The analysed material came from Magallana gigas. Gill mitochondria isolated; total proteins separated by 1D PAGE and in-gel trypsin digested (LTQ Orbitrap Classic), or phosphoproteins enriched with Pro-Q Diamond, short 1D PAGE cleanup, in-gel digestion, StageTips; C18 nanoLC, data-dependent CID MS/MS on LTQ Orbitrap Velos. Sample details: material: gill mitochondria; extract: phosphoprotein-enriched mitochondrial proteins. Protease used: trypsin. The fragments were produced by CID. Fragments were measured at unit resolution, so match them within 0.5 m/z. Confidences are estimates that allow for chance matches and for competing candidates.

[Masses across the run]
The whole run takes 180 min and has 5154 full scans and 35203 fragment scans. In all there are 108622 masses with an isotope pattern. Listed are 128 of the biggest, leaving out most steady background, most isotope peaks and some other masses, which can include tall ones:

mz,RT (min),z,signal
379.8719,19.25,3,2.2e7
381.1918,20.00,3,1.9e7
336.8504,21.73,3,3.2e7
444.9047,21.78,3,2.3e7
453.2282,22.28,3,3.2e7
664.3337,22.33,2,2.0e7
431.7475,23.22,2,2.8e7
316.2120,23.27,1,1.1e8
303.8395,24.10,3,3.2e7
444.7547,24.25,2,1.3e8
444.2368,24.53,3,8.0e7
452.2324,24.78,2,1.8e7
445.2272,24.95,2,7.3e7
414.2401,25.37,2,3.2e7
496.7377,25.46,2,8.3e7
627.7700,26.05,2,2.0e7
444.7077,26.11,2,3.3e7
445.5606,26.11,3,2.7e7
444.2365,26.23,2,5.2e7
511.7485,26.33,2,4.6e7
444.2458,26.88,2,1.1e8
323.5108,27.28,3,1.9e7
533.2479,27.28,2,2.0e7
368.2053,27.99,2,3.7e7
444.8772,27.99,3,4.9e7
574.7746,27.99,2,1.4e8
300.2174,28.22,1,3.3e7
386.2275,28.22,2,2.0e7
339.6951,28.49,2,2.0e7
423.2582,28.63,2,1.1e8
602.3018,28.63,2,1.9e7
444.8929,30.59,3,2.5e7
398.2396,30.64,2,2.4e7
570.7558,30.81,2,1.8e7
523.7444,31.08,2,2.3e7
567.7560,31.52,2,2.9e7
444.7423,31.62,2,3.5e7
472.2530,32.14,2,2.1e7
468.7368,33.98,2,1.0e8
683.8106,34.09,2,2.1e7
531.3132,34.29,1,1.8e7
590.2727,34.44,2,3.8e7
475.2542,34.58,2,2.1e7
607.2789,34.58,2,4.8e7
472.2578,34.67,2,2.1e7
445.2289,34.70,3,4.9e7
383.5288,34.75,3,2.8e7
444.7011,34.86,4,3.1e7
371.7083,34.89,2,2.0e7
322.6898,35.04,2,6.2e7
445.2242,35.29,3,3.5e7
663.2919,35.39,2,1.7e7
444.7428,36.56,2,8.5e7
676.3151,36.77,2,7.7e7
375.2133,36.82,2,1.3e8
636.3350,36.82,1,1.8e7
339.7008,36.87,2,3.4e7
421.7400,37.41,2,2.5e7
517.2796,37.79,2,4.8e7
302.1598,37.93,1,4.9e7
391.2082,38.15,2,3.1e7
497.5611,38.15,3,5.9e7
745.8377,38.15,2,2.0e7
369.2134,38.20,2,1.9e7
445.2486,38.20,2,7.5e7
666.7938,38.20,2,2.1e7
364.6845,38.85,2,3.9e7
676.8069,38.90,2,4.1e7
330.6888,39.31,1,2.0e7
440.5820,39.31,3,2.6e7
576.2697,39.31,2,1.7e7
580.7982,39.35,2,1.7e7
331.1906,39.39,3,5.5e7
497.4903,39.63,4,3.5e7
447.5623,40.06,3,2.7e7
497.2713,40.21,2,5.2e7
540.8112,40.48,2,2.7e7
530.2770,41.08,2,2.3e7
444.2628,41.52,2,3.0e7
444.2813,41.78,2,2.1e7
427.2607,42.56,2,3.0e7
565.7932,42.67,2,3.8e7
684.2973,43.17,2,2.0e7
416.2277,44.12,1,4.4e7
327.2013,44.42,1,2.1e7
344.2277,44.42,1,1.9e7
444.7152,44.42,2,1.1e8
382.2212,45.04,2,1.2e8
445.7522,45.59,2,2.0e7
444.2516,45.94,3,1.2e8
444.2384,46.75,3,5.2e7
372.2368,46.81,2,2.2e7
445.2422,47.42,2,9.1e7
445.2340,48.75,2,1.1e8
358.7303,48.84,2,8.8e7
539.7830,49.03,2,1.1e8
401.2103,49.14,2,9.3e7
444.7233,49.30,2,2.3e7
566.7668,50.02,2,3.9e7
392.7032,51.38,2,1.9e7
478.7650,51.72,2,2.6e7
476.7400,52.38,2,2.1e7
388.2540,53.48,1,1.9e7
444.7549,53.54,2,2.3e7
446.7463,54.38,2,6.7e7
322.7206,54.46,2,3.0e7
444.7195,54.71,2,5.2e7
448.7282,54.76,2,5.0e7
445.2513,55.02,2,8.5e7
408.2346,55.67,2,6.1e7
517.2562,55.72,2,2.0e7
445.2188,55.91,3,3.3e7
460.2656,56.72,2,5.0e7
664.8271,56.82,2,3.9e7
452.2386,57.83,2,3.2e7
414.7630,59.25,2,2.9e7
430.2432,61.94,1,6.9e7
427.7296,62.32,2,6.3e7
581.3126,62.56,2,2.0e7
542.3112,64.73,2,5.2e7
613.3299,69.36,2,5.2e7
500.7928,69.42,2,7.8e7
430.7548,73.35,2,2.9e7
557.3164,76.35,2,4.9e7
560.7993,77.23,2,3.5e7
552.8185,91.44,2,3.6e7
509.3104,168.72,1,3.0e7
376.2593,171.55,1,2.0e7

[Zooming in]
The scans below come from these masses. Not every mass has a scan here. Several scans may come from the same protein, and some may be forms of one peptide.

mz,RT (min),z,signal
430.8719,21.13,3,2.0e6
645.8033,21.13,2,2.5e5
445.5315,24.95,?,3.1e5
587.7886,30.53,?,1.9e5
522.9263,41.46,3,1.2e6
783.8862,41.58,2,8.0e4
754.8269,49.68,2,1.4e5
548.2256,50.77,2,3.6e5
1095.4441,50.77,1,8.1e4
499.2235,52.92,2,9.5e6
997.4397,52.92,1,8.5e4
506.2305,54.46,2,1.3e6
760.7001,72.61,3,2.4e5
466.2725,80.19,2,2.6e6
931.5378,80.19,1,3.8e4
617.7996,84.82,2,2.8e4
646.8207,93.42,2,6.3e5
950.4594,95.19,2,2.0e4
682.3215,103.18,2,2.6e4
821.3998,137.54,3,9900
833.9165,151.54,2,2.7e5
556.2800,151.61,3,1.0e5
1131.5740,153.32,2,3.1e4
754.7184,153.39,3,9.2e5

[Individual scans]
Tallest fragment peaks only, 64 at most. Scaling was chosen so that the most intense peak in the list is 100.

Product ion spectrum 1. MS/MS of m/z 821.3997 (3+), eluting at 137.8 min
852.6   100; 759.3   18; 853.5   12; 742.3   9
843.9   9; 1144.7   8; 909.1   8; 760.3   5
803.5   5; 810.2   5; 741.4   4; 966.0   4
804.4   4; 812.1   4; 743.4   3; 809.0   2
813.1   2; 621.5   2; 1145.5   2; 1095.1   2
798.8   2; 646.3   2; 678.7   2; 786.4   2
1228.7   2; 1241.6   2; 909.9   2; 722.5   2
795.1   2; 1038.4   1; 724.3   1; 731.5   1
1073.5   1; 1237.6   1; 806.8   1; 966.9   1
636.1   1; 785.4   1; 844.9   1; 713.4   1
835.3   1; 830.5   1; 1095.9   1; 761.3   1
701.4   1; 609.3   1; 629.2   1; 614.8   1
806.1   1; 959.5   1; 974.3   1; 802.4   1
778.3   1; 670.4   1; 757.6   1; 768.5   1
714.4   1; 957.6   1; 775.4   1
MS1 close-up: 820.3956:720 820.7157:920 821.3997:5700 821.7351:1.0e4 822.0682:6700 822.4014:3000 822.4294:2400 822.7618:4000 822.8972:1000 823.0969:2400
Marked peaks: 621.5 = y(11)^2+, 852.6 = y(15)^2+, 909.1 = y(16)^2+ +I, 966.0 = y(17)^2+ +N, 759.3 = b(7), 741.4 = b(7)-H2O, 742.3 = b(7)-NH3, 760.3 = b(7) iso1
Ranked matches:
- AMDTLNIPYSDPANEENSLLVR: 99%
Source protein: Guanine nucleotide-binding protein subunit alpha (CGI_10011708, K1QAV0, Magallana gigas)

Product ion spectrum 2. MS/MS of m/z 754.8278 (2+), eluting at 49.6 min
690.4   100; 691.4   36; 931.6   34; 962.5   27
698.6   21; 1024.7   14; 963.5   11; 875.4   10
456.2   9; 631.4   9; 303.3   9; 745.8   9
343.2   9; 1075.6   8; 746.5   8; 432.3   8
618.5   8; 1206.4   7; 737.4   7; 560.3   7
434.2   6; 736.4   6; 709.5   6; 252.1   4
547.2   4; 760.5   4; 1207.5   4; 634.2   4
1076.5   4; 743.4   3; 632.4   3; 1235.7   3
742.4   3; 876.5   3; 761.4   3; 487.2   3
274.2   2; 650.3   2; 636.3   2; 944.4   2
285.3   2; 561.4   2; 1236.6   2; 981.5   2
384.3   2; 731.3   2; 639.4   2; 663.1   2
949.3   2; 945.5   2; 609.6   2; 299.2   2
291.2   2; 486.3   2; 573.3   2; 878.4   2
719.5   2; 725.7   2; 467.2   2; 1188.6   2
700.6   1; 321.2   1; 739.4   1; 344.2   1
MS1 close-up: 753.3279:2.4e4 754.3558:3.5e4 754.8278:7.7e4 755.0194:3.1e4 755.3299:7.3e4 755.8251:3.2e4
Marked peaks: 303.3 = y(2) +QR, 432.3 = y(3) +E, 560.3 = y(4) +K, 631.4 = y(5) +A, 760.5 = y(6) +E, 875.4 = y(7) +D, 962.5 = y(8) +S, 1075.6 = y(9) +L, 1235.7 = y(10) +C(+57.02), 618.5 = y(10)^2+, 698.6 = y(11)^2+ +C(+57.02), 274.2 = b(2) +(+42.01)-AC(+57.02), 434.2 = b(3) +C(+57.02), 547.2 = b(4) +L, 634.2 = b(5) +S, 949.3 = b(8) +DEA, 1206.4 = b(10) +KE, 285.3 = y(2)-H2O, 742.4 = y(6)-H2O, 743.4 = y(6)-NH3, 944.4 = y(8)-H2O, 731.3 = b(6)-H2O, 745.8 = precursor-H2O^2+, 561.4 = y(4) iso1, 632.4 = y(5) iso1, 876.5 = y(7) iso1, 963.5 = y(8) iso1, 1076.5 = y(9) iso1, 1207.5 = b(10) iso1, 1236.6 = y(10) iso1
Ranked matches:
- (+42.01)-AC(+57.02)C(+57.02)LSDEAKEQR: 99%
Source protein: Guanine nucleotide-binding protein subunit alpha (CGI_10011708, K1QAV0, Magallana gigas)

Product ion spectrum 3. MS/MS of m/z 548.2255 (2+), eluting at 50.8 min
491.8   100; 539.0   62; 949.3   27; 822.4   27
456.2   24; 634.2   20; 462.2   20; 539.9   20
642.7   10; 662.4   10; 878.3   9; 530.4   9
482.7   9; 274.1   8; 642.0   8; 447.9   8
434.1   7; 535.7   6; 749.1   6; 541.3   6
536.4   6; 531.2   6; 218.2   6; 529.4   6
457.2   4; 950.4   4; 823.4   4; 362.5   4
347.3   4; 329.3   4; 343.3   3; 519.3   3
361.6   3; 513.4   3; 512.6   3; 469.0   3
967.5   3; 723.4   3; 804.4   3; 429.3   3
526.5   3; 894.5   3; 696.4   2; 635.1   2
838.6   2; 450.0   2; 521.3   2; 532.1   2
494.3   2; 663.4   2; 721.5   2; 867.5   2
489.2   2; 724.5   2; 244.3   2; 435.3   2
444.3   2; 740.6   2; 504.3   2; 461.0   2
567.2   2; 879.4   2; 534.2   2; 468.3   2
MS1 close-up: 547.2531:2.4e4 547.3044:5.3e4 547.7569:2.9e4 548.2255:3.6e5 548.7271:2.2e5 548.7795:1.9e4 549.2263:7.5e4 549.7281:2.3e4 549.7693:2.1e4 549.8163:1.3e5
Relative to scan 2, this peptide measures about 413.20 Da lighter. Shared peaks include that scan's b(2), b(3), b(5) and b(8). Moved by the same mass: that scan's y(5) to 218.2 (y(2) here), y(6) to 347.3 (y(3) here), y(7) to 462.2 (y(4) here), y(9) to 662.4 (y(6) here), y(10) to 822.4 (y(7) here).
Marked peaks: 218.2 = y(2) +AK, 347.3 = y(3) +E, 462.2 = y(4) +D, 662.4 = y(6) +LS, 822.4 = y(7) +C(+57.02), 491.8 = y(8)^2+ +C(+57.02), 274.1 = b(2) +(+42.01)-AC(+57.02), 434.1 = b(3) +C(+57.02), 634.2 = b(5) +LS, 878.3 = b(7) +DE, 949.3 = b(8) +A, 804.4 = y(7)-H2O, 482.7 = y(8)-H2O^2+, 519.3 = a(4), 539.0 = precursor-H2O^2+, 435.3 = b(3) iso1, 635.1 = b(5) iso1, 663.4 = y(6) iso1, 823.4 = y(7) iso1, 879.4 = b(7) iso1, 950.4 = b(8) iso1
Ranked matches:
- (+42.01)-AC(+57.02)C(+57.02)LSDEAK: 99%
Source protein: Guanine nucleotide-binding protein subunit alpha (CGI_10011708, K1QAV0, Magallana gigas)

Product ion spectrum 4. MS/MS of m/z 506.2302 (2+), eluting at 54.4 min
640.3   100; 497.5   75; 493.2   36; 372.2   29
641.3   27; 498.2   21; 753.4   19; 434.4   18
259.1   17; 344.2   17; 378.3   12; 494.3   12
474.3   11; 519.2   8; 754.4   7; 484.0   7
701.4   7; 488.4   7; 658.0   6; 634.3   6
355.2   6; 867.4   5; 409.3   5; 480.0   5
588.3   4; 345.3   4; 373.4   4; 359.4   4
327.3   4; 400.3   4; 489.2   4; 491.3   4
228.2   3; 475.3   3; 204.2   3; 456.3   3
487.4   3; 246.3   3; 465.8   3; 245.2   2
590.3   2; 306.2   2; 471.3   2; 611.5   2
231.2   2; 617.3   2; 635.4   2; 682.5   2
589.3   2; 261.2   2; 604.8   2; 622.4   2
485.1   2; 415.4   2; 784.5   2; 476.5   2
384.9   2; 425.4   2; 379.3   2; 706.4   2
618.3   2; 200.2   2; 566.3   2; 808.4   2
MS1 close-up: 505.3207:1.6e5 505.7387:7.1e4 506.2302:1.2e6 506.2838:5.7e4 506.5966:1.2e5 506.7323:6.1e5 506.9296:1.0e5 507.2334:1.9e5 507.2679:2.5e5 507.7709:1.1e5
Marked peaks: 204.2 = y(2) +GK, 378.3 = y(3) +C(+71.04), 493.2 = y(4) +D, 640.3 = y(5) +F, 753.4 = y(6) +L, 867.4 = y(7) +N, 434.4 = y(7)^2+, 259.1 = b(3) +SGN, 372.2 = b(4) +L, 519.2 = b(5) +F, 634.3 = b(6) +D, 808.4 = b(7) +C(+71.04), 622.4 = y(5)-H2O, 355.2 = b(4)-NH3, 617.3 = b(6)-NH3, 231.2 = a(3), 344.2 = a(4), 491.3 = a(5), 497.5 = precursor-H2O^2+, 498.2 = precursor-NH3^2+, 373.4 = b(4) iso1, 379.3 = y(3) iso1, 494.3 = y(4) iso1, 635.4 = b(6) iso1, 641.3 = y(5) iso1, 754.4 = y(6) iso1
Ranked matches:
- SGNLFDC(+71.04)GK: 90%
Source protein: 2-oxoisovalerate dehydrogenase subunit beta, mitochondrial (CGI_10011089, K1QL54, Magallana gigas)

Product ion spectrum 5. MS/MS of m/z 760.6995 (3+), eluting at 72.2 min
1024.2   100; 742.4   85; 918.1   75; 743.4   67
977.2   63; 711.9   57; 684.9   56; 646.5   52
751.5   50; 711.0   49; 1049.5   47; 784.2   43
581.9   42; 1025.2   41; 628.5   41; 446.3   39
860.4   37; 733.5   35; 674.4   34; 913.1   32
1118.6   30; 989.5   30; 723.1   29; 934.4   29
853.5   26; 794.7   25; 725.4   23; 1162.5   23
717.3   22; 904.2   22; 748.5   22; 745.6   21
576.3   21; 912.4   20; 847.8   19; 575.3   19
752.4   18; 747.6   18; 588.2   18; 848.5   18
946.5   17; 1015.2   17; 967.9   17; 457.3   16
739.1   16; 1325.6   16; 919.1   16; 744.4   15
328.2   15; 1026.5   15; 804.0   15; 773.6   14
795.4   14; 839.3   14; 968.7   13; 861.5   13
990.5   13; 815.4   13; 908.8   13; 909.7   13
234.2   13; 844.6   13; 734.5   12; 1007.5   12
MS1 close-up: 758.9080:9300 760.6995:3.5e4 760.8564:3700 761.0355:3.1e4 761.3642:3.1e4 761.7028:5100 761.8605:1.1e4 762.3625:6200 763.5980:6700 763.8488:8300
Marked peaks: 234.2 = y(2) +SK, 446.3 = y(4) +PD, 575.3 = y(5) +E, 674.4 = y(6) +V, 773.6 = y(7) +V, 860.4 = y(8) +S, 989.5 = y(9) +E, 1118.6 = y(10) +E, 628.5 = y(11)^2+ +H, 684.9 = y(12)^2+ +L, 733.5 = y(13)^2+ +P, 784.2 = y(14)^2+ +T, 847.8 = y(15)^2+ +K, 977.2 = y(17)^2+ +EE, 1026.5 = y(18)^2+ +V, 723.1 = y(19)^3+ +D, 328.2 = b(3) +(+42.01)-ADV, 815.4 = b(7), 912.4 = b(8) +P, 1162.5 = b(10) +LH, 581.9 = b(10)^2+, 646.5 = b(11)^2+ +E, 711.0 = b(12)^2+ +E, 804.0 = b(14)^2+ +SV, 853.5 = b(15)^2+ +V, 918.1 = b(16)^2+ +E, 1024.2 = b(18)^2+ +PD, 1007.5 = b(9)-H2O, 844.6 = b(15)-H2O^2+, 1015.2 = b(18)-H2O^2+, 861.5 = y(8) iso1, 990.5 = y(9) iso1
Ranked matches:
- (+42.01)-ADVEEKTPLHEESVVEPDSK: 99%
Source protein: Glycosyl hydrolase family 13 catalytic domain-containing protein (A0A8W8I5U2, Magallana gigas)

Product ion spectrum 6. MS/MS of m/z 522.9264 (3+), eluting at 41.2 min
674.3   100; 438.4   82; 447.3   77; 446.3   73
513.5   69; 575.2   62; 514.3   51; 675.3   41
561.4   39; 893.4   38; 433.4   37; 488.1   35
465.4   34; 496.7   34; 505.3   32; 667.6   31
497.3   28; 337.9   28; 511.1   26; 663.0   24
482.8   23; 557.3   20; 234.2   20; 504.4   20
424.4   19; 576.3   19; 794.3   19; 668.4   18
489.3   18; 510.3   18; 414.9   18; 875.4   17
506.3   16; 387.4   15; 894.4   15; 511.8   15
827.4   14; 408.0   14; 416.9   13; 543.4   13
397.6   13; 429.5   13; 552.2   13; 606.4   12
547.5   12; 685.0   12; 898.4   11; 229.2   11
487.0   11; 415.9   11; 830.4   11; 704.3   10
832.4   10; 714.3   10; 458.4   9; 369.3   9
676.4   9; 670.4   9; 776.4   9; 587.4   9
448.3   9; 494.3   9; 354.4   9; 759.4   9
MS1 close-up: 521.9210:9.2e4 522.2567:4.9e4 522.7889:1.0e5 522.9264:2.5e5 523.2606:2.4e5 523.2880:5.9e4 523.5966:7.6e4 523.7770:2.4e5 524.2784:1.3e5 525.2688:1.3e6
Relative to scan 5, this peptide measures about 713.32 Da lighter. Recurring here: that scan's y(2), y(4), y(5), y(6) and y(12)^2+. Shifted by that mass, divided by the ion's charge: scan 5's b(12)^2+ to 354.4 (b(6)^2+ here), b(14)^2+ to 447.3 (b(8)^2+ here), b(15)^2+ to 496.7 (b(9)^2+ here), b(16)^2+ to 561.4 (b(10)^2+ here), b(18)^2+ to 667.6 (b(12)^2+ here).
Marked peaks: 234.2 = y(2) +SK, 446.3 = y(4) +PD, 575.2 = y(5) +E, 674.3 = y(6) +V, 337.9 = y(6)^2+, 387.4 = y(7)^2+ +V, 685.0 = y(12)^2+, 354.4 = b(6)^2+, 794.3 = b(7) +S, 397.6 = b(7)^2+, 893.4 = b(8) +V, 447.3 = b(8)^2+, 496.7 = b(9)^2+ +V, 561.4 = b(10)^2+ +E, 667.6 = b(12)^2+ +PD, 557.3 = y(5)-H2O, 875.4 = b(8)-H2O, 438.4 = b(8)-H2O^2+, 576.3 = y(5) iso1, 675.3 = y(6) iso1, 894.4 = b(8) iso1
Ranked matches:
- TPLHEESVVEPDSK: 99%
Source protein: Glycosyl hydrolase family 13 catalytic domain-containing protein (A0A8W8I5U2, Magallana gigas)

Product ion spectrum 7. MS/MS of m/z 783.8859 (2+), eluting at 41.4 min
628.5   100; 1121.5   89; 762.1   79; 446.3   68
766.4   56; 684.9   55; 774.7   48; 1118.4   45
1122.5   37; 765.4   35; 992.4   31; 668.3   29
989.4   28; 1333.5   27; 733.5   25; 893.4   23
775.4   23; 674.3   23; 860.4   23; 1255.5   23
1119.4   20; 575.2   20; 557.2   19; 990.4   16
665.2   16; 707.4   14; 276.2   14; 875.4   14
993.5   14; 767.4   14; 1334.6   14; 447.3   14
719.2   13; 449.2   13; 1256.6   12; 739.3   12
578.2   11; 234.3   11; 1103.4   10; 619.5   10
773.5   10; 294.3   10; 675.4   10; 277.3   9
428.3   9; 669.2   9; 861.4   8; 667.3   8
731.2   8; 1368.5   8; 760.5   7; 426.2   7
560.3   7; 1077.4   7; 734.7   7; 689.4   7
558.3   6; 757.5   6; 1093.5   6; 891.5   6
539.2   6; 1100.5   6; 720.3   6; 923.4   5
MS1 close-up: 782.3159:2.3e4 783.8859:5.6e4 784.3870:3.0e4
The same neutral mass as scan 6, in a different charge state and at about the same time. Recurring here: scan 6's b(8), b(12)^2+, y(4), y(5), y(6) and y(12)^2+.
Marked peaks: 446.3 = y(4), 575.2 = y(5) +E, 674.3 = y(6) +V, 773.5 = y(7) +V, 860.4 = y(8) +S, 989.4 = y(9) +E, 1118.4 = y(10) +E, 1255.5 = y(11) +H, 628.5 = y(11)^2+, 1368.5 = y(12) +L, 684.9 = y(12)^2+, 733.5 = y(13)^2+ +P, 449.2 = b(4), 578.2 = b(5) +E, 707.4 = b(6) +E, 893.4 = b(8) +SV, 992.4 = b(9) +V, 1121.5 = b(10) +E, 1333.5 = b(12) +PD, 667.3 = b(12)^2+, 557.2 = y(5)-H2O, 1100.5 = y(10)-H2O, 294.3 = b(3)-H2O, 560.3 = b(5)-H2O, 689.4 = b(6)-H2O, 875.4 = b(8)-H2O, 1093.5 = a(10), 774.7 = precursor-H2O^2+, 447.3 = y(4) iso1, 558.3 = y(5)-H2O iso1, 675.4 = y(6) iso1, 861.4 = y(8) iso1, 990.4 = y(9) iso1, 993.5 = b(9) iso1, 1119.4 = y(10) iso1, 1122.5 = b(10) iso1, 1256.6 = y(11) iso1, 1334.6 = b(12) iso1
Ranked matches:
- TPLHEESVVEPDSK: 99%
Source protein: Glycosyl hydrolase family 13 catalytic domain-containing protein (A0A8W8I5U2, Magallana gigas)

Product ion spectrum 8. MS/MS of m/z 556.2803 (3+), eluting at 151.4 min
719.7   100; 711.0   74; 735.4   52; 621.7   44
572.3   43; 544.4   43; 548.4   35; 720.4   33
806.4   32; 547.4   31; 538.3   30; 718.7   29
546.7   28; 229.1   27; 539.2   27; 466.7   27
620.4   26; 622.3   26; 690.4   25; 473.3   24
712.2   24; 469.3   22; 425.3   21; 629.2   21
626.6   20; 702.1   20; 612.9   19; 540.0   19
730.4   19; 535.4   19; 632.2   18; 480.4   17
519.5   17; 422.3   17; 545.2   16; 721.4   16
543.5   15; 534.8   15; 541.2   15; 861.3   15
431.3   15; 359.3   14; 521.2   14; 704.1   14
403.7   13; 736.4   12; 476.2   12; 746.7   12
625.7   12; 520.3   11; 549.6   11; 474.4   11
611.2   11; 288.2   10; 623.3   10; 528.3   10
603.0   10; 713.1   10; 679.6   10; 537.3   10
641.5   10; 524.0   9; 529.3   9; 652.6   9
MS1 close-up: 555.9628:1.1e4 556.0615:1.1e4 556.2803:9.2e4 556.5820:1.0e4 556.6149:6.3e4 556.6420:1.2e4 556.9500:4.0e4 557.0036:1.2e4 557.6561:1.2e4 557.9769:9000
Marked peaks: 288.2 = y(2) +LR, 473.3 = y(4) +NA, 620.4 = y(5) +F, 735.4 = y(6) +D, 806.4 = y(7) +A, 403.7 = y(7)^2+, 469.3 = y(8)^2+ +M, 548.4 = y(10)^2+ +GT, 621.7 = y(11)^2+ +F, 719.7 = y(13)^2+ +PV, 229.1 = b(2) +ID, 425.3 = b(4) +PV, 572.3 = b(5) +F, 629.2 = b(6) +G, 730.4 = b(7) +T, 861.3 = b(8) +M, 431.3 = b(8)^2+, 466.7 = b(9)^2+ +A, 690.4 = b(13)^2+, 736.4 = y(6) iso1
Ranked matches:
- IDPVFGTMADFNALR: 99%
Source protein: Glycosyl hydrolase family 13 catalytic domain-containing protein (A0A8W8I5U2, Magallana gigas)

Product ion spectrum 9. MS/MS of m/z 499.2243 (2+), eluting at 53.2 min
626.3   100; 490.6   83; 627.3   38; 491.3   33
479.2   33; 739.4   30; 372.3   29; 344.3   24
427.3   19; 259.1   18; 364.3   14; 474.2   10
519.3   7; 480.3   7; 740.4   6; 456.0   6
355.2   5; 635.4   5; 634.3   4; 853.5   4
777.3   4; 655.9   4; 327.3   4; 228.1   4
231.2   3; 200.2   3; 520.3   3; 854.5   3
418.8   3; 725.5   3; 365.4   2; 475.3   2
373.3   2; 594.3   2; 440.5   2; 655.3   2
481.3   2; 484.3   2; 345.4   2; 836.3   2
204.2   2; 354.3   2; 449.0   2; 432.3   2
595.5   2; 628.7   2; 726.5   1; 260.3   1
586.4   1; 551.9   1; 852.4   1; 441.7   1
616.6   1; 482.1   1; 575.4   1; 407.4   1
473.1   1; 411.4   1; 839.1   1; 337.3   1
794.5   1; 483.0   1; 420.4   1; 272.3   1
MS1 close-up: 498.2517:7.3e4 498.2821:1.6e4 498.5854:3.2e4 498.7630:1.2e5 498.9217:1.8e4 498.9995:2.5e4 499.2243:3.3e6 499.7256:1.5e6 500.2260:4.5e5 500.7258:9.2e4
Compared with scan 4, this peptide measures about 14.01 Da lighter. Recurring here: scan 4's b(3), b(4), b(5) and b(6). Shifted by that mass: scan 4's y(3) to 364.3, y(4) to 479.2, y(5) to 626.3, y(6) to 739.4, y(7) to 853.5.
Marked peaks: 364.3 = y(3) +C(+57.02)GK, 479.2 = y(4) +D, 626.3 = y(5) +F, 739.4 = y(6) +L, 853.5 = y(7) +N, 427.3 = y(7)^2+, 259.1 = b(3) +SGN, 372.3 = b(4) +L, 519.3 = b(5) +F, 634.3 = b(6) +D, 355.2 = b(4)-NH3, 777.3 = b(7)-NH3, 231.2 = a(3), 344.3 = a(4), 490.6 = precursor-H2O^2+, 365.4 = y(3) iso1, 373.3 = b(4) iso1, 480.3 = y(4) iso1, 520.3 = b(5) iso1, 627.3 = y(5) iso1, 740.4 = y(6) iso1, 854.5 = y(7) iso1
Ranked matches:
- SGNLFDC(+57.02)GK: 99%
Source protein: 2-oxoisovalerate dehydrogenase subunit beta, mitochondrial (CGI_10011089, K1QL54, Magallana gigas)

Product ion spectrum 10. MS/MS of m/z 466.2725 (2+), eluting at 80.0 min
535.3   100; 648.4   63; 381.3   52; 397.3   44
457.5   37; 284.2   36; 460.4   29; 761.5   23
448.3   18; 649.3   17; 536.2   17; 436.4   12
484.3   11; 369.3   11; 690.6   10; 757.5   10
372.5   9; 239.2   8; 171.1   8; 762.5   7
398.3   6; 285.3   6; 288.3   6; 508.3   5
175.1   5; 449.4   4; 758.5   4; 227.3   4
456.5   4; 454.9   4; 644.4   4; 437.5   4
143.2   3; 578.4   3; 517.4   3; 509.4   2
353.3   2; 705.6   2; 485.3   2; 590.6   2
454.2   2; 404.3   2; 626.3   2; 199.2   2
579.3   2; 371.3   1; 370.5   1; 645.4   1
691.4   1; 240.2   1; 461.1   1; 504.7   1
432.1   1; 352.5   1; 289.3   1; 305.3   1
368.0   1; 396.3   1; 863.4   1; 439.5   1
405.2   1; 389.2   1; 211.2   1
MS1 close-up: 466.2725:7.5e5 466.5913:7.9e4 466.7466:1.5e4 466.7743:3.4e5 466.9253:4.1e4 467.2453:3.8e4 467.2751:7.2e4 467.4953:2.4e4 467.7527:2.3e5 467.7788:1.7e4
Marked peaks: 175.1 = y(1) +R, 288.3 = y(2) +I, 448.3 = y(3) +C(+57.02), 535.3 = y(4) +S, 648.4 = y(5) +L, 761.5 = y(6) +L, 381.3 = y(6)^2+, 171.1 = b(2) +GL, 284.2 = b(3) +L, 397.3 = b(4) +L, 484.3 = b(5) +S, 644.4 = b(6) +C(+57.02), 757.5 = b(7) +I, 517.4 = y(4)-H2O, 372.5 = y(6)-H2O^2+, 143.2 = a(2), 369.3 = a(4), 457.5 = precursor-H2O^2+, 398.3 = b(4) iso1, 449.4 = y(3) iso1, 485.3 = b(5) iso1, 536.2 = y(4) iso1, 645.4 = b(6) iso1, 649.3 = y(5) iso1, 758.5 = b(7) iso1, 762.5 = y(6) iso1
Ranked matches:
- GLLLSC(+57.02)IR: 98%
Source protein: 2-oxoisovalerate dehydrogenase subunit beta, mitochondrial (CGI_10011089, K1QL54, Magallana gigas)

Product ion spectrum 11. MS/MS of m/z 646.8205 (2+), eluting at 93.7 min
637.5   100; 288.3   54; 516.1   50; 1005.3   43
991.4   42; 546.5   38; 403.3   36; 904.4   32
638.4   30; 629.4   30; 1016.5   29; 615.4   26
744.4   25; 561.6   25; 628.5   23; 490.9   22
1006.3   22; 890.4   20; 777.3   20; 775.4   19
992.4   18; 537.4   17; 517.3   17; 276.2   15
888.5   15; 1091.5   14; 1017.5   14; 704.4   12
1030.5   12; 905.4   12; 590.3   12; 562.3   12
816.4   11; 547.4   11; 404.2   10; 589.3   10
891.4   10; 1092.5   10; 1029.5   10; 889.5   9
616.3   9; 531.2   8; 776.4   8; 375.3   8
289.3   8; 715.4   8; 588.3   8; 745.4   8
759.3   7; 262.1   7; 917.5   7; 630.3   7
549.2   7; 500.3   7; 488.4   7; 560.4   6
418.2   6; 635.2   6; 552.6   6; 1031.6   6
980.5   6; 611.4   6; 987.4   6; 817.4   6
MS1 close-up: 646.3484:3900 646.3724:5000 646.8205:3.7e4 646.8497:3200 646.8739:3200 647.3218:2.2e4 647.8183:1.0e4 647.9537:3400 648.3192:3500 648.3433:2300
Marked peaks: 288.3 = y(2) +LR, 403.3 = y(3) +D, 516.1 = y(4) +I, 615.4 = y(5) +V, 744.4 = y(6) +E, 904.4 = y(7) +C(+57.02), 991.4 = y(8) +S, 561.6 = y(9)^2+ +M, 590.3 = y(10)^2+ +G, 549.2 = b(5), 777.3 = b(7) +EV, 890.4 = b(8) +I, 1005.3 = b(9) +D, 531.2 = b(5)-H2O, 759.3 = b(7)-H2O, 987.4 = b(9)-H2O, 637.5 = precursor-H2O^2+, 404.2 = y(3) iso1, 517.3 = y(4) iso1, 616.3 = y(5) iso1, 745.4 = y(6) iso1, 891.4 = b(8) iso1, 905.4 = y(7) iso1, 992.4 = y(8) iso1, 1006.3 = b(9) iso1
Ranked matches:
- LGMSC(+57.02)EVIDLR: 99%
Source protein: a variant or close relative of 2-oxoisovalerate dehydrogenase subunit beta, mitochondrial (CGI_10011089, K1QL54, Magallana gigas)

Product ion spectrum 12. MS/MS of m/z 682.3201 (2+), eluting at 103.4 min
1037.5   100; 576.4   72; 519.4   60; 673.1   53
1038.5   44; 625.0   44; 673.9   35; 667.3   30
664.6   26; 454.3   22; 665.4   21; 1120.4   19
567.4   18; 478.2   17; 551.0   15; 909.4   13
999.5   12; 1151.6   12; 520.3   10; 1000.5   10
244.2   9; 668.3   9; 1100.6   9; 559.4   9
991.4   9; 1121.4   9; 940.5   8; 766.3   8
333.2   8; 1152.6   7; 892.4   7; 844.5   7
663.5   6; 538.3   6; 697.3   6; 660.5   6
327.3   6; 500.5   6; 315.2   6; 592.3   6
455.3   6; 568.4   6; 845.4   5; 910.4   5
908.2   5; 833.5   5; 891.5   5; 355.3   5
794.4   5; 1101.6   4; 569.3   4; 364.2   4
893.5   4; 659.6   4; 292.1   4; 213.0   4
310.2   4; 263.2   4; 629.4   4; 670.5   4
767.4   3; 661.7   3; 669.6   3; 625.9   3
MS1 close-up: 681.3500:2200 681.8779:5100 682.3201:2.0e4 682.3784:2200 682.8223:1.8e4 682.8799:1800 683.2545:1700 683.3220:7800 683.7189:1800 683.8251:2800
Marked peaks: 244.2 = y(2) +PK, 520.3 = y(4) +FE, 667.3 = y(5) +F, 766.3 = y(6) +V, 940.5 = y(7) +C(+71.04), 1037.5 = y(8) +P, 519.4 = y(8)^2+, 1151.6 = y(9) +N, 576.4 = y(9)^2+, 625.0 = y(10)^2+ +P, 213.0 = b(2) +DP, 327.3 = b(3) +N, 697.3 = b(6) +PC(+71.04)V, 844.5 = b(7) +F, 991.4 = b(8) +F, 1120.4 = b(9) +E, 355.3 = y(3)-H2O, 567.4 = y(9)-H2O^2+, 310.2 = b(3)-NH3, 673.1 = precursor-H2O^2+, 668.3 = y(5) iso1, 767.4 = y(6) iso1, 1038.5 = y(8) iso1, 1121.4 = b(9) iso1, 1152.6 = y(9) iso1
Ranked matches:
- DPNPC(+71.04)VFFEPK: 90%
Source protein: 2-oxoisovalerate dehydrogenase subunit beta, mitochondrial (CGI_10011089, K1QL54, Magallana gigas)

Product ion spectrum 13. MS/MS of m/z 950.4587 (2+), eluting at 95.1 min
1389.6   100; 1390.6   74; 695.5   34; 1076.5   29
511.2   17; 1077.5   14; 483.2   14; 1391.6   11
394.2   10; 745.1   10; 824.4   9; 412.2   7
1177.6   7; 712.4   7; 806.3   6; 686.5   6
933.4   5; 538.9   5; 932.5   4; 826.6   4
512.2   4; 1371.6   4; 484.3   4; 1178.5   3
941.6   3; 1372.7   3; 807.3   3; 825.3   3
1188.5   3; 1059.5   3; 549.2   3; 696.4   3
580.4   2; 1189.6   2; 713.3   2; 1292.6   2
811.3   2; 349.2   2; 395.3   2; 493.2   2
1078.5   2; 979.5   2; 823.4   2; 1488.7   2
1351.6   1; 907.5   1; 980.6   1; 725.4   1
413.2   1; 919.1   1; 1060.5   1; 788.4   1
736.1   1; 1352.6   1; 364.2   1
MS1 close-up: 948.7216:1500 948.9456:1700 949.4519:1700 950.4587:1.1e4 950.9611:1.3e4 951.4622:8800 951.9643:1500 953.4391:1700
Marked peaks: 549.2 = y(5), 712.4 = y(6) +Y, 811.3 = y(7) +V, 1076.5 = y(10) +PPA, 538.9 = y(10)^2+, 1177.6 = y(11) +T, 1292.6 = y(12) +D, 1389.6 = y(13) +P, 695.5 = y(13)^2+, 745.1 = y(14)^2+ +V, 826.6 = y(15)^2+ +Y, 412.2 = b(3) +FTY, 511.2 = b(4) +V, 824.4 = b(7) +PDT, 1188.5 = b(11), 1351.6 = b(12) +Y, 1059.5 = y(10)-NH3, 1371.6 = y(13)-H2O, 686.5 = y(13)-H2O^2+, 394.2 = b(3)-H2O, 493.2 = b(4)-H2O, 806.3 = b(7)-H2O, 483.2 = a(4), 941.6 = precursor-H2O^2+, 395.3 = b(3)-H2O iso1, 413.2 = b(3) iso1, 512.2 = b(4) iso1, 713.3 = y(6) iso1, 825.3 = b(7) iso1, 1060.5 = y(10)-NH3 iso1, 1077.5 = y(10) iso1, 1178.5 = y(11) iso1, 1189.6 = b(11) iso1, 1352.6 = b(12) iso1, 1390.6 = y(13) iso1
Ranked matches:
- FTYVPDTPPAVYGDTTR: 99%
Source protein: 2-oxoisovalerate dehydrogenase subunit beta, mitochondrial (CGI_10011089, K1QL54, Magallana gigas)

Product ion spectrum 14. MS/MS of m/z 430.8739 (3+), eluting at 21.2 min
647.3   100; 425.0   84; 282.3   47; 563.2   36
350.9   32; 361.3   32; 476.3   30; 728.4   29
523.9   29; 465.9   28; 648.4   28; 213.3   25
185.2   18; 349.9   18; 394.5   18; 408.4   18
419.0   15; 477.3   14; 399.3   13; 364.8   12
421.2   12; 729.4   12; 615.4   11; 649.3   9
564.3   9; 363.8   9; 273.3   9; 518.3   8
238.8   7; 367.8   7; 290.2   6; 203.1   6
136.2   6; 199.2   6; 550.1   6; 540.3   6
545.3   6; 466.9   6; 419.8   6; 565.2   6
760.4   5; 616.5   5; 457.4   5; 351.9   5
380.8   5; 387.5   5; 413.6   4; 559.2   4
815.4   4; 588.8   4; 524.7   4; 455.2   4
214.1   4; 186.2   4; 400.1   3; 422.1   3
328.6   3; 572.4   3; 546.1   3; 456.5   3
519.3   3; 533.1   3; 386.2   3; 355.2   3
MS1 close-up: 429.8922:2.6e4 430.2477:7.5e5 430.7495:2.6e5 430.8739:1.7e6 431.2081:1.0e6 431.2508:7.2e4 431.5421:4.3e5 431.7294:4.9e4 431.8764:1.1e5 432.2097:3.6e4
Marked peaks: 290.2 = y(2) +DR, 361.3 = y(3) +A, 476.3 = y(4) +D, 563.2 = y(5) +S, 282.3 = y(5)^2+, 363.8 = y(6)^2+ +Y, 421.2 = b(4), 728.4 = b(7) +SGY, 364.8 = b(7)^2+, 815.4 = b(8) +S, 408.4 = b(8)^2+, 465.9 = b(9)^2+ +D, 545.3 = y(5)-H2O, 523.9 = y(10)-H2O^2+, 399.3 = b(8)-H2O^2+, 199.2 = a(2), 425.0 = precursor-H2O^3+, 136.2 = imm(Y), 422.1 = b(4) iso1, 564.3 = y(5) iso1, 729.4 = b(7) iso1
Ranked matches:
- IIHGSGYSDADR: 99%
Source protein: Guanine nucleotide-binding protein subunit alpha (CGI_10011708, K1QAV0, Magallana gigas)

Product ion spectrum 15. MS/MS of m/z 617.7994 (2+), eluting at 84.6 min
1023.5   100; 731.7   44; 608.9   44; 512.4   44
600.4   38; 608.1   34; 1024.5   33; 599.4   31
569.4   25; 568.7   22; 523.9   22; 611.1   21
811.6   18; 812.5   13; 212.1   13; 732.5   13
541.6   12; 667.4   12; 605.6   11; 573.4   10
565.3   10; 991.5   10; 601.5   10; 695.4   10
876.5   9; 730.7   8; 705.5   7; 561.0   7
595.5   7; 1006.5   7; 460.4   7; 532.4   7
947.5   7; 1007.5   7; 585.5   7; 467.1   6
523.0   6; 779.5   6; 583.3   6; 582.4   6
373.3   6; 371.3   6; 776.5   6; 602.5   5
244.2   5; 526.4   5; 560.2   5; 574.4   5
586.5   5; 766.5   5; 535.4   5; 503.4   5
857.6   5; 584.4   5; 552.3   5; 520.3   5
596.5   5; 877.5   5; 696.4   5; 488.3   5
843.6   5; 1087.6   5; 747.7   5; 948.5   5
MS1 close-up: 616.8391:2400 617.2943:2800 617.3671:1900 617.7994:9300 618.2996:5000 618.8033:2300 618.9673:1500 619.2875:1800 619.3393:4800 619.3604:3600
Against scan 12, this peptide measures about 129.04 Da lighter. Shared peaks include scan 12's y(2), y(4), y(5) and y(6). Moved by the same mass, divided by the ion's charge: that scan's b(9) to 991.5 (b(8) here), y(9)^2+ to 512.4 (y(8)^2+ here).
Marked peaks: 244.2 = y(2) +PK, 373.3 = y(3) +E, 520.3 = y(4) +F, 667.4 = y(5) +F, 766.5 = y(6) +V, 1023.5 = y(8) +PC(+57.02), 512.4 = y(8)^2+, 569.4 = y(9)^2+ +N, 212.1 = b(2) +PN, 991.5 = b(8), 1006.5 = y(8)-NH3, 608.9 = precursor-H2O^2+, 1024.5 = y(8) iso1
Ranked matches:
- PNPC(+57.02)VFFEPK: 99%
Source protein: 2-oxoisovalerate dehydrogenase subunit beta, mitochondrial (CGI_10011089, K1QL54, Magallana gigas)

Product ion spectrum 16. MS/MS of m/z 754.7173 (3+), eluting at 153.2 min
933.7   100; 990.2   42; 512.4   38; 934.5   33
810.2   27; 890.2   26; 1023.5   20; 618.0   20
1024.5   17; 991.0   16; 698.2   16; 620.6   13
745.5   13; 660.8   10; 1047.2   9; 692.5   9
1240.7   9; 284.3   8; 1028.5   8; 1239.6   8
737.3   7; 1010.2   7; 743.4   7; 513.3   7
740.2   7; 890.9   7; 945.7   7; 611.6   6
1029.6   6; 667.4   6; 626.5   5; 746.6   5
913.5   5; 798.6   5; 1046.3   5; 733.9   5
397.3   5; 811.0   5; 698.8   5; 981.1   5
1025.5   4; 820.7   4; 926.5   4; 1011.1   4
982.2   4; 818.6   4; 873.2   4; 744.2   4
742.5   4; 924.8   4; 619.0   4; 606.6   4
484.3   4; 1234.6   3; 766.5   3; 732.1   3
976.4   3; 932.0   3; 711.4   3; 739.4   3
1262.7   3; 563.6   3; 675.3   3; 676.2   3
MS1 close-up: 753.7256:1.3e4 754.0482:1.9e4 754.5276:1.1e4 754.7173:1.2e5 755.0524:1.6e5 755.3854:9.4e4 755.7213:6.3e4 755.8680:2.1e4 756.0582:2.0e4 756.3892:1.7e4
Relative to scan 15, the neutral mass is about 1027.55 Da heavier. Shared peaks include scan 15's y(5), y(6), y(8) and y(8)^2+. Shifted by that mass: that scan's b(2) to 1239.6 (b(11) here).
Marked peaks: 667.4 = y(5), 766.5 = y(6) +V, 926.5 = y(7) +C(+57.02), 1023.5 = y(8) +P, 512.4 = y(8)^2+, 1234.6 = y(10) +PN, 618.0 = y(10)^2+, 675.3 = y(11)^2+ +D, 810.2 = y(13)^2+ +IR, 890.2 = y(14)^2+ +C(+57.02), 933.7 = y(15)^2+ +S, 990.2 = y(16)^2+ +L, 698.2 = y(17)^3+ +L, 284.3 = b(3) +GLL, 397.3 = b(4) +L, 484.3 = b(5) +S, 913.5 = b(8) +C(+57.02)IR, 1028.5 = b(9) +D, 1239.6 = b(11) +PN, 620.6 = b(11)^2+, 798.6 = b(14)^2+ +PC(+57.02)V, 1010.2 = b(17)^2+ +FFE, 660.8 = y(16)^3+ or b(12)-NH3^2+, 1024.5 = y(8) iso1, 1029.6 = b(9) iso1
Ranked matches:
- GLLLSC(+57.02)IRDPNPC(+57.02)VFFEPK: 99%
Source protein: 2-oxoisovalerate dehydrogenase subunit beta, mitochondrial (CGI_10011089, K1QL54, Magallana gigas)

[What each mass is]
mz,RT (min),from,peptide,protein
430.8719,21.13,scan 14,IIHGSGYSDADR,Guanine nucleotide-binding protein subunit alpha (K1QAV0)
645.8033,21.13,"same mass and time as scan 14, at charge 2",IIHGSGYSDADR,Guanine nucleotide-binding protein subunit alpha (K1QAV0)
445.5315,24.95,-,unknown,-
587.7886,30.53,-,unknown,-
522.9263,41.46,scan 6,TPLHEESVVEPDSK,Glycosyl hydrolase family 13 catalytic domain-containing protein (A0A8W8I5U2)
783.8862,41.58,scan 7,TPLHEESVVEPDSK,Glycosyl hydrolase family 13 catalytic domain-containing protein (A0A8W8I5U2)
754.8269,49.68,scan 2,(+42.01)-AC(+57.02)C(+57.02)LSDEAKEQR,Guanine nucleotide-binding protein subunit alpha (K1QAV0)
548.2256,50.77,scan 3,(+42.01)-AC(+57.02)C(+57.02)LSDEAK,Guanine nucleotide-binding protein subunit alpha (K1QAV0)
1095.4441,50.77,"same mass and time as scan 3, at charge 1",(+42.01)-AC(+57.02)C(+57.02)LSDEAK,Guanine nucleotide-binding protein subunit alpha (K1QAV0)
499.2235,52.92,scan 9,SGNLFDC(+57.02)GK,"2-oxoisovalerate dehydrogenase subunit beta, mitochondrial (K1QL54)"
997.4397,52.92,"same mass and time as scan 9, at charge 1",SGNLFDC(+57.02)GK,"2-oxoisovalerate dehydrogenase subunit beta, mitochondrial (K1QL54)"
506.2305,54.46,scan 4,SGNLFDC(+71.04)GK,"2-oxoisovalerate dehydrogenase subunit beta, mitochondrial (K1QL54)"
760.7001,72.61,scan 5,(+42.01)-ADVEEKTPLHEESVVEPDSK,Glycosyl hydrolase family 13 catalytic domain-containing protein (A0A8W8I5U2)
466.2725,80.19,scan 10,GLLLSC(+57.02)IR,"2-oxoisovalerate dehydrogenase subunit beta, mitochondrial (K1QL54)"
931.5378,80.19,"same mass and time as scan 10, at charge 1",GLLLSC(+57.02)IR,"2-oxoisovalerate dehydrogenase subunit beta, mitochondrial (K1QL54)"
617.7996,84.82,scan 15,PNPC(+57.02)VFFEPK,"2-oxoisovalerate dehydrogenase subunit beta, mitochondrial (K1QL54)"
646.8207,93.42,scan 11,LGMSC(+57.02)EVIDLR,"a variant or close relative of 2-oxoisovalerate dehydrogenase subunit beta, mitochondrial (K1QL54)"
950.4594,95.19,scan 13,FTYVPDTPPAVYGDTTR,"2-oxoisovalerate dehydrogenase subunit beta, mitochondrial (K1QL54)"
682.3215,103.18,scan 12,DPNPC(+71.04)VFFEPK,"2-oxoisovalerate dehydrogenase subunit beta, mitochondrial (K1QL54)"
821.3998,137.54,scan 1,AMDTLNIPYSDPANEENSLLVR,Guanine nucleotide-binding protein subunit alpha (K1QAV0)
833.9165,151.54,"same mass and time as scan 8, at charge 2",IDPVFGTMADFNALR,Glycosyl hydrolase family 13 catalytic domain-containing protein (A0A8W8I5U2)
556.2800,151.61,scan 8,IDPVFGTMADFNALR,Glycosyl hydrolase family 13 catalytic domain-containing protein (A0A8W8I5U2)
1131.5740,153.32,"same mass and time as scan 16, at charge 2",GLLLSC(+57.02)IRDPNPC(+57.02)VFFEPK,"2-oxoisovalerate dehydrogenase subunit beta, mitochondrial (K1QL54)"
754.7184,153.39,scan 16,GLLLSC(+57.02)IRDPNPC(+57.02)VFFEPK,"2-oxoisovalerate dehydrogenase subunit beta, mitochondrial (K1QL54)"

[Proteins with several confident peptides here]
- Scans 1, 2, 3 and 14: 4 peptides of Guanine nucleotide-binding protein subunit alpha (CGI_10011708, K1QAV0, Magallana gigas). These scans cover residues 2-13, 55-66 and 87-108 of its 353 residues.
- Scans 4, 9, 10, 11, 12, 13, 15 and 16: 7 peptides of 2-oxoisovalerate dehydrogenase subunit beta, mitochondrial (CGI_10011089, K1QL54, Magallana gigas) or of its close relatives.
- Scans 5, 6, 7 and 8: 3 peptides of Glycosyl hydrolase family 13 catalytic domain-containing protein (A0A8W8I5U2, Magallana gigas). These scans cover residues 2-21 and 178-192 of its 622 residues.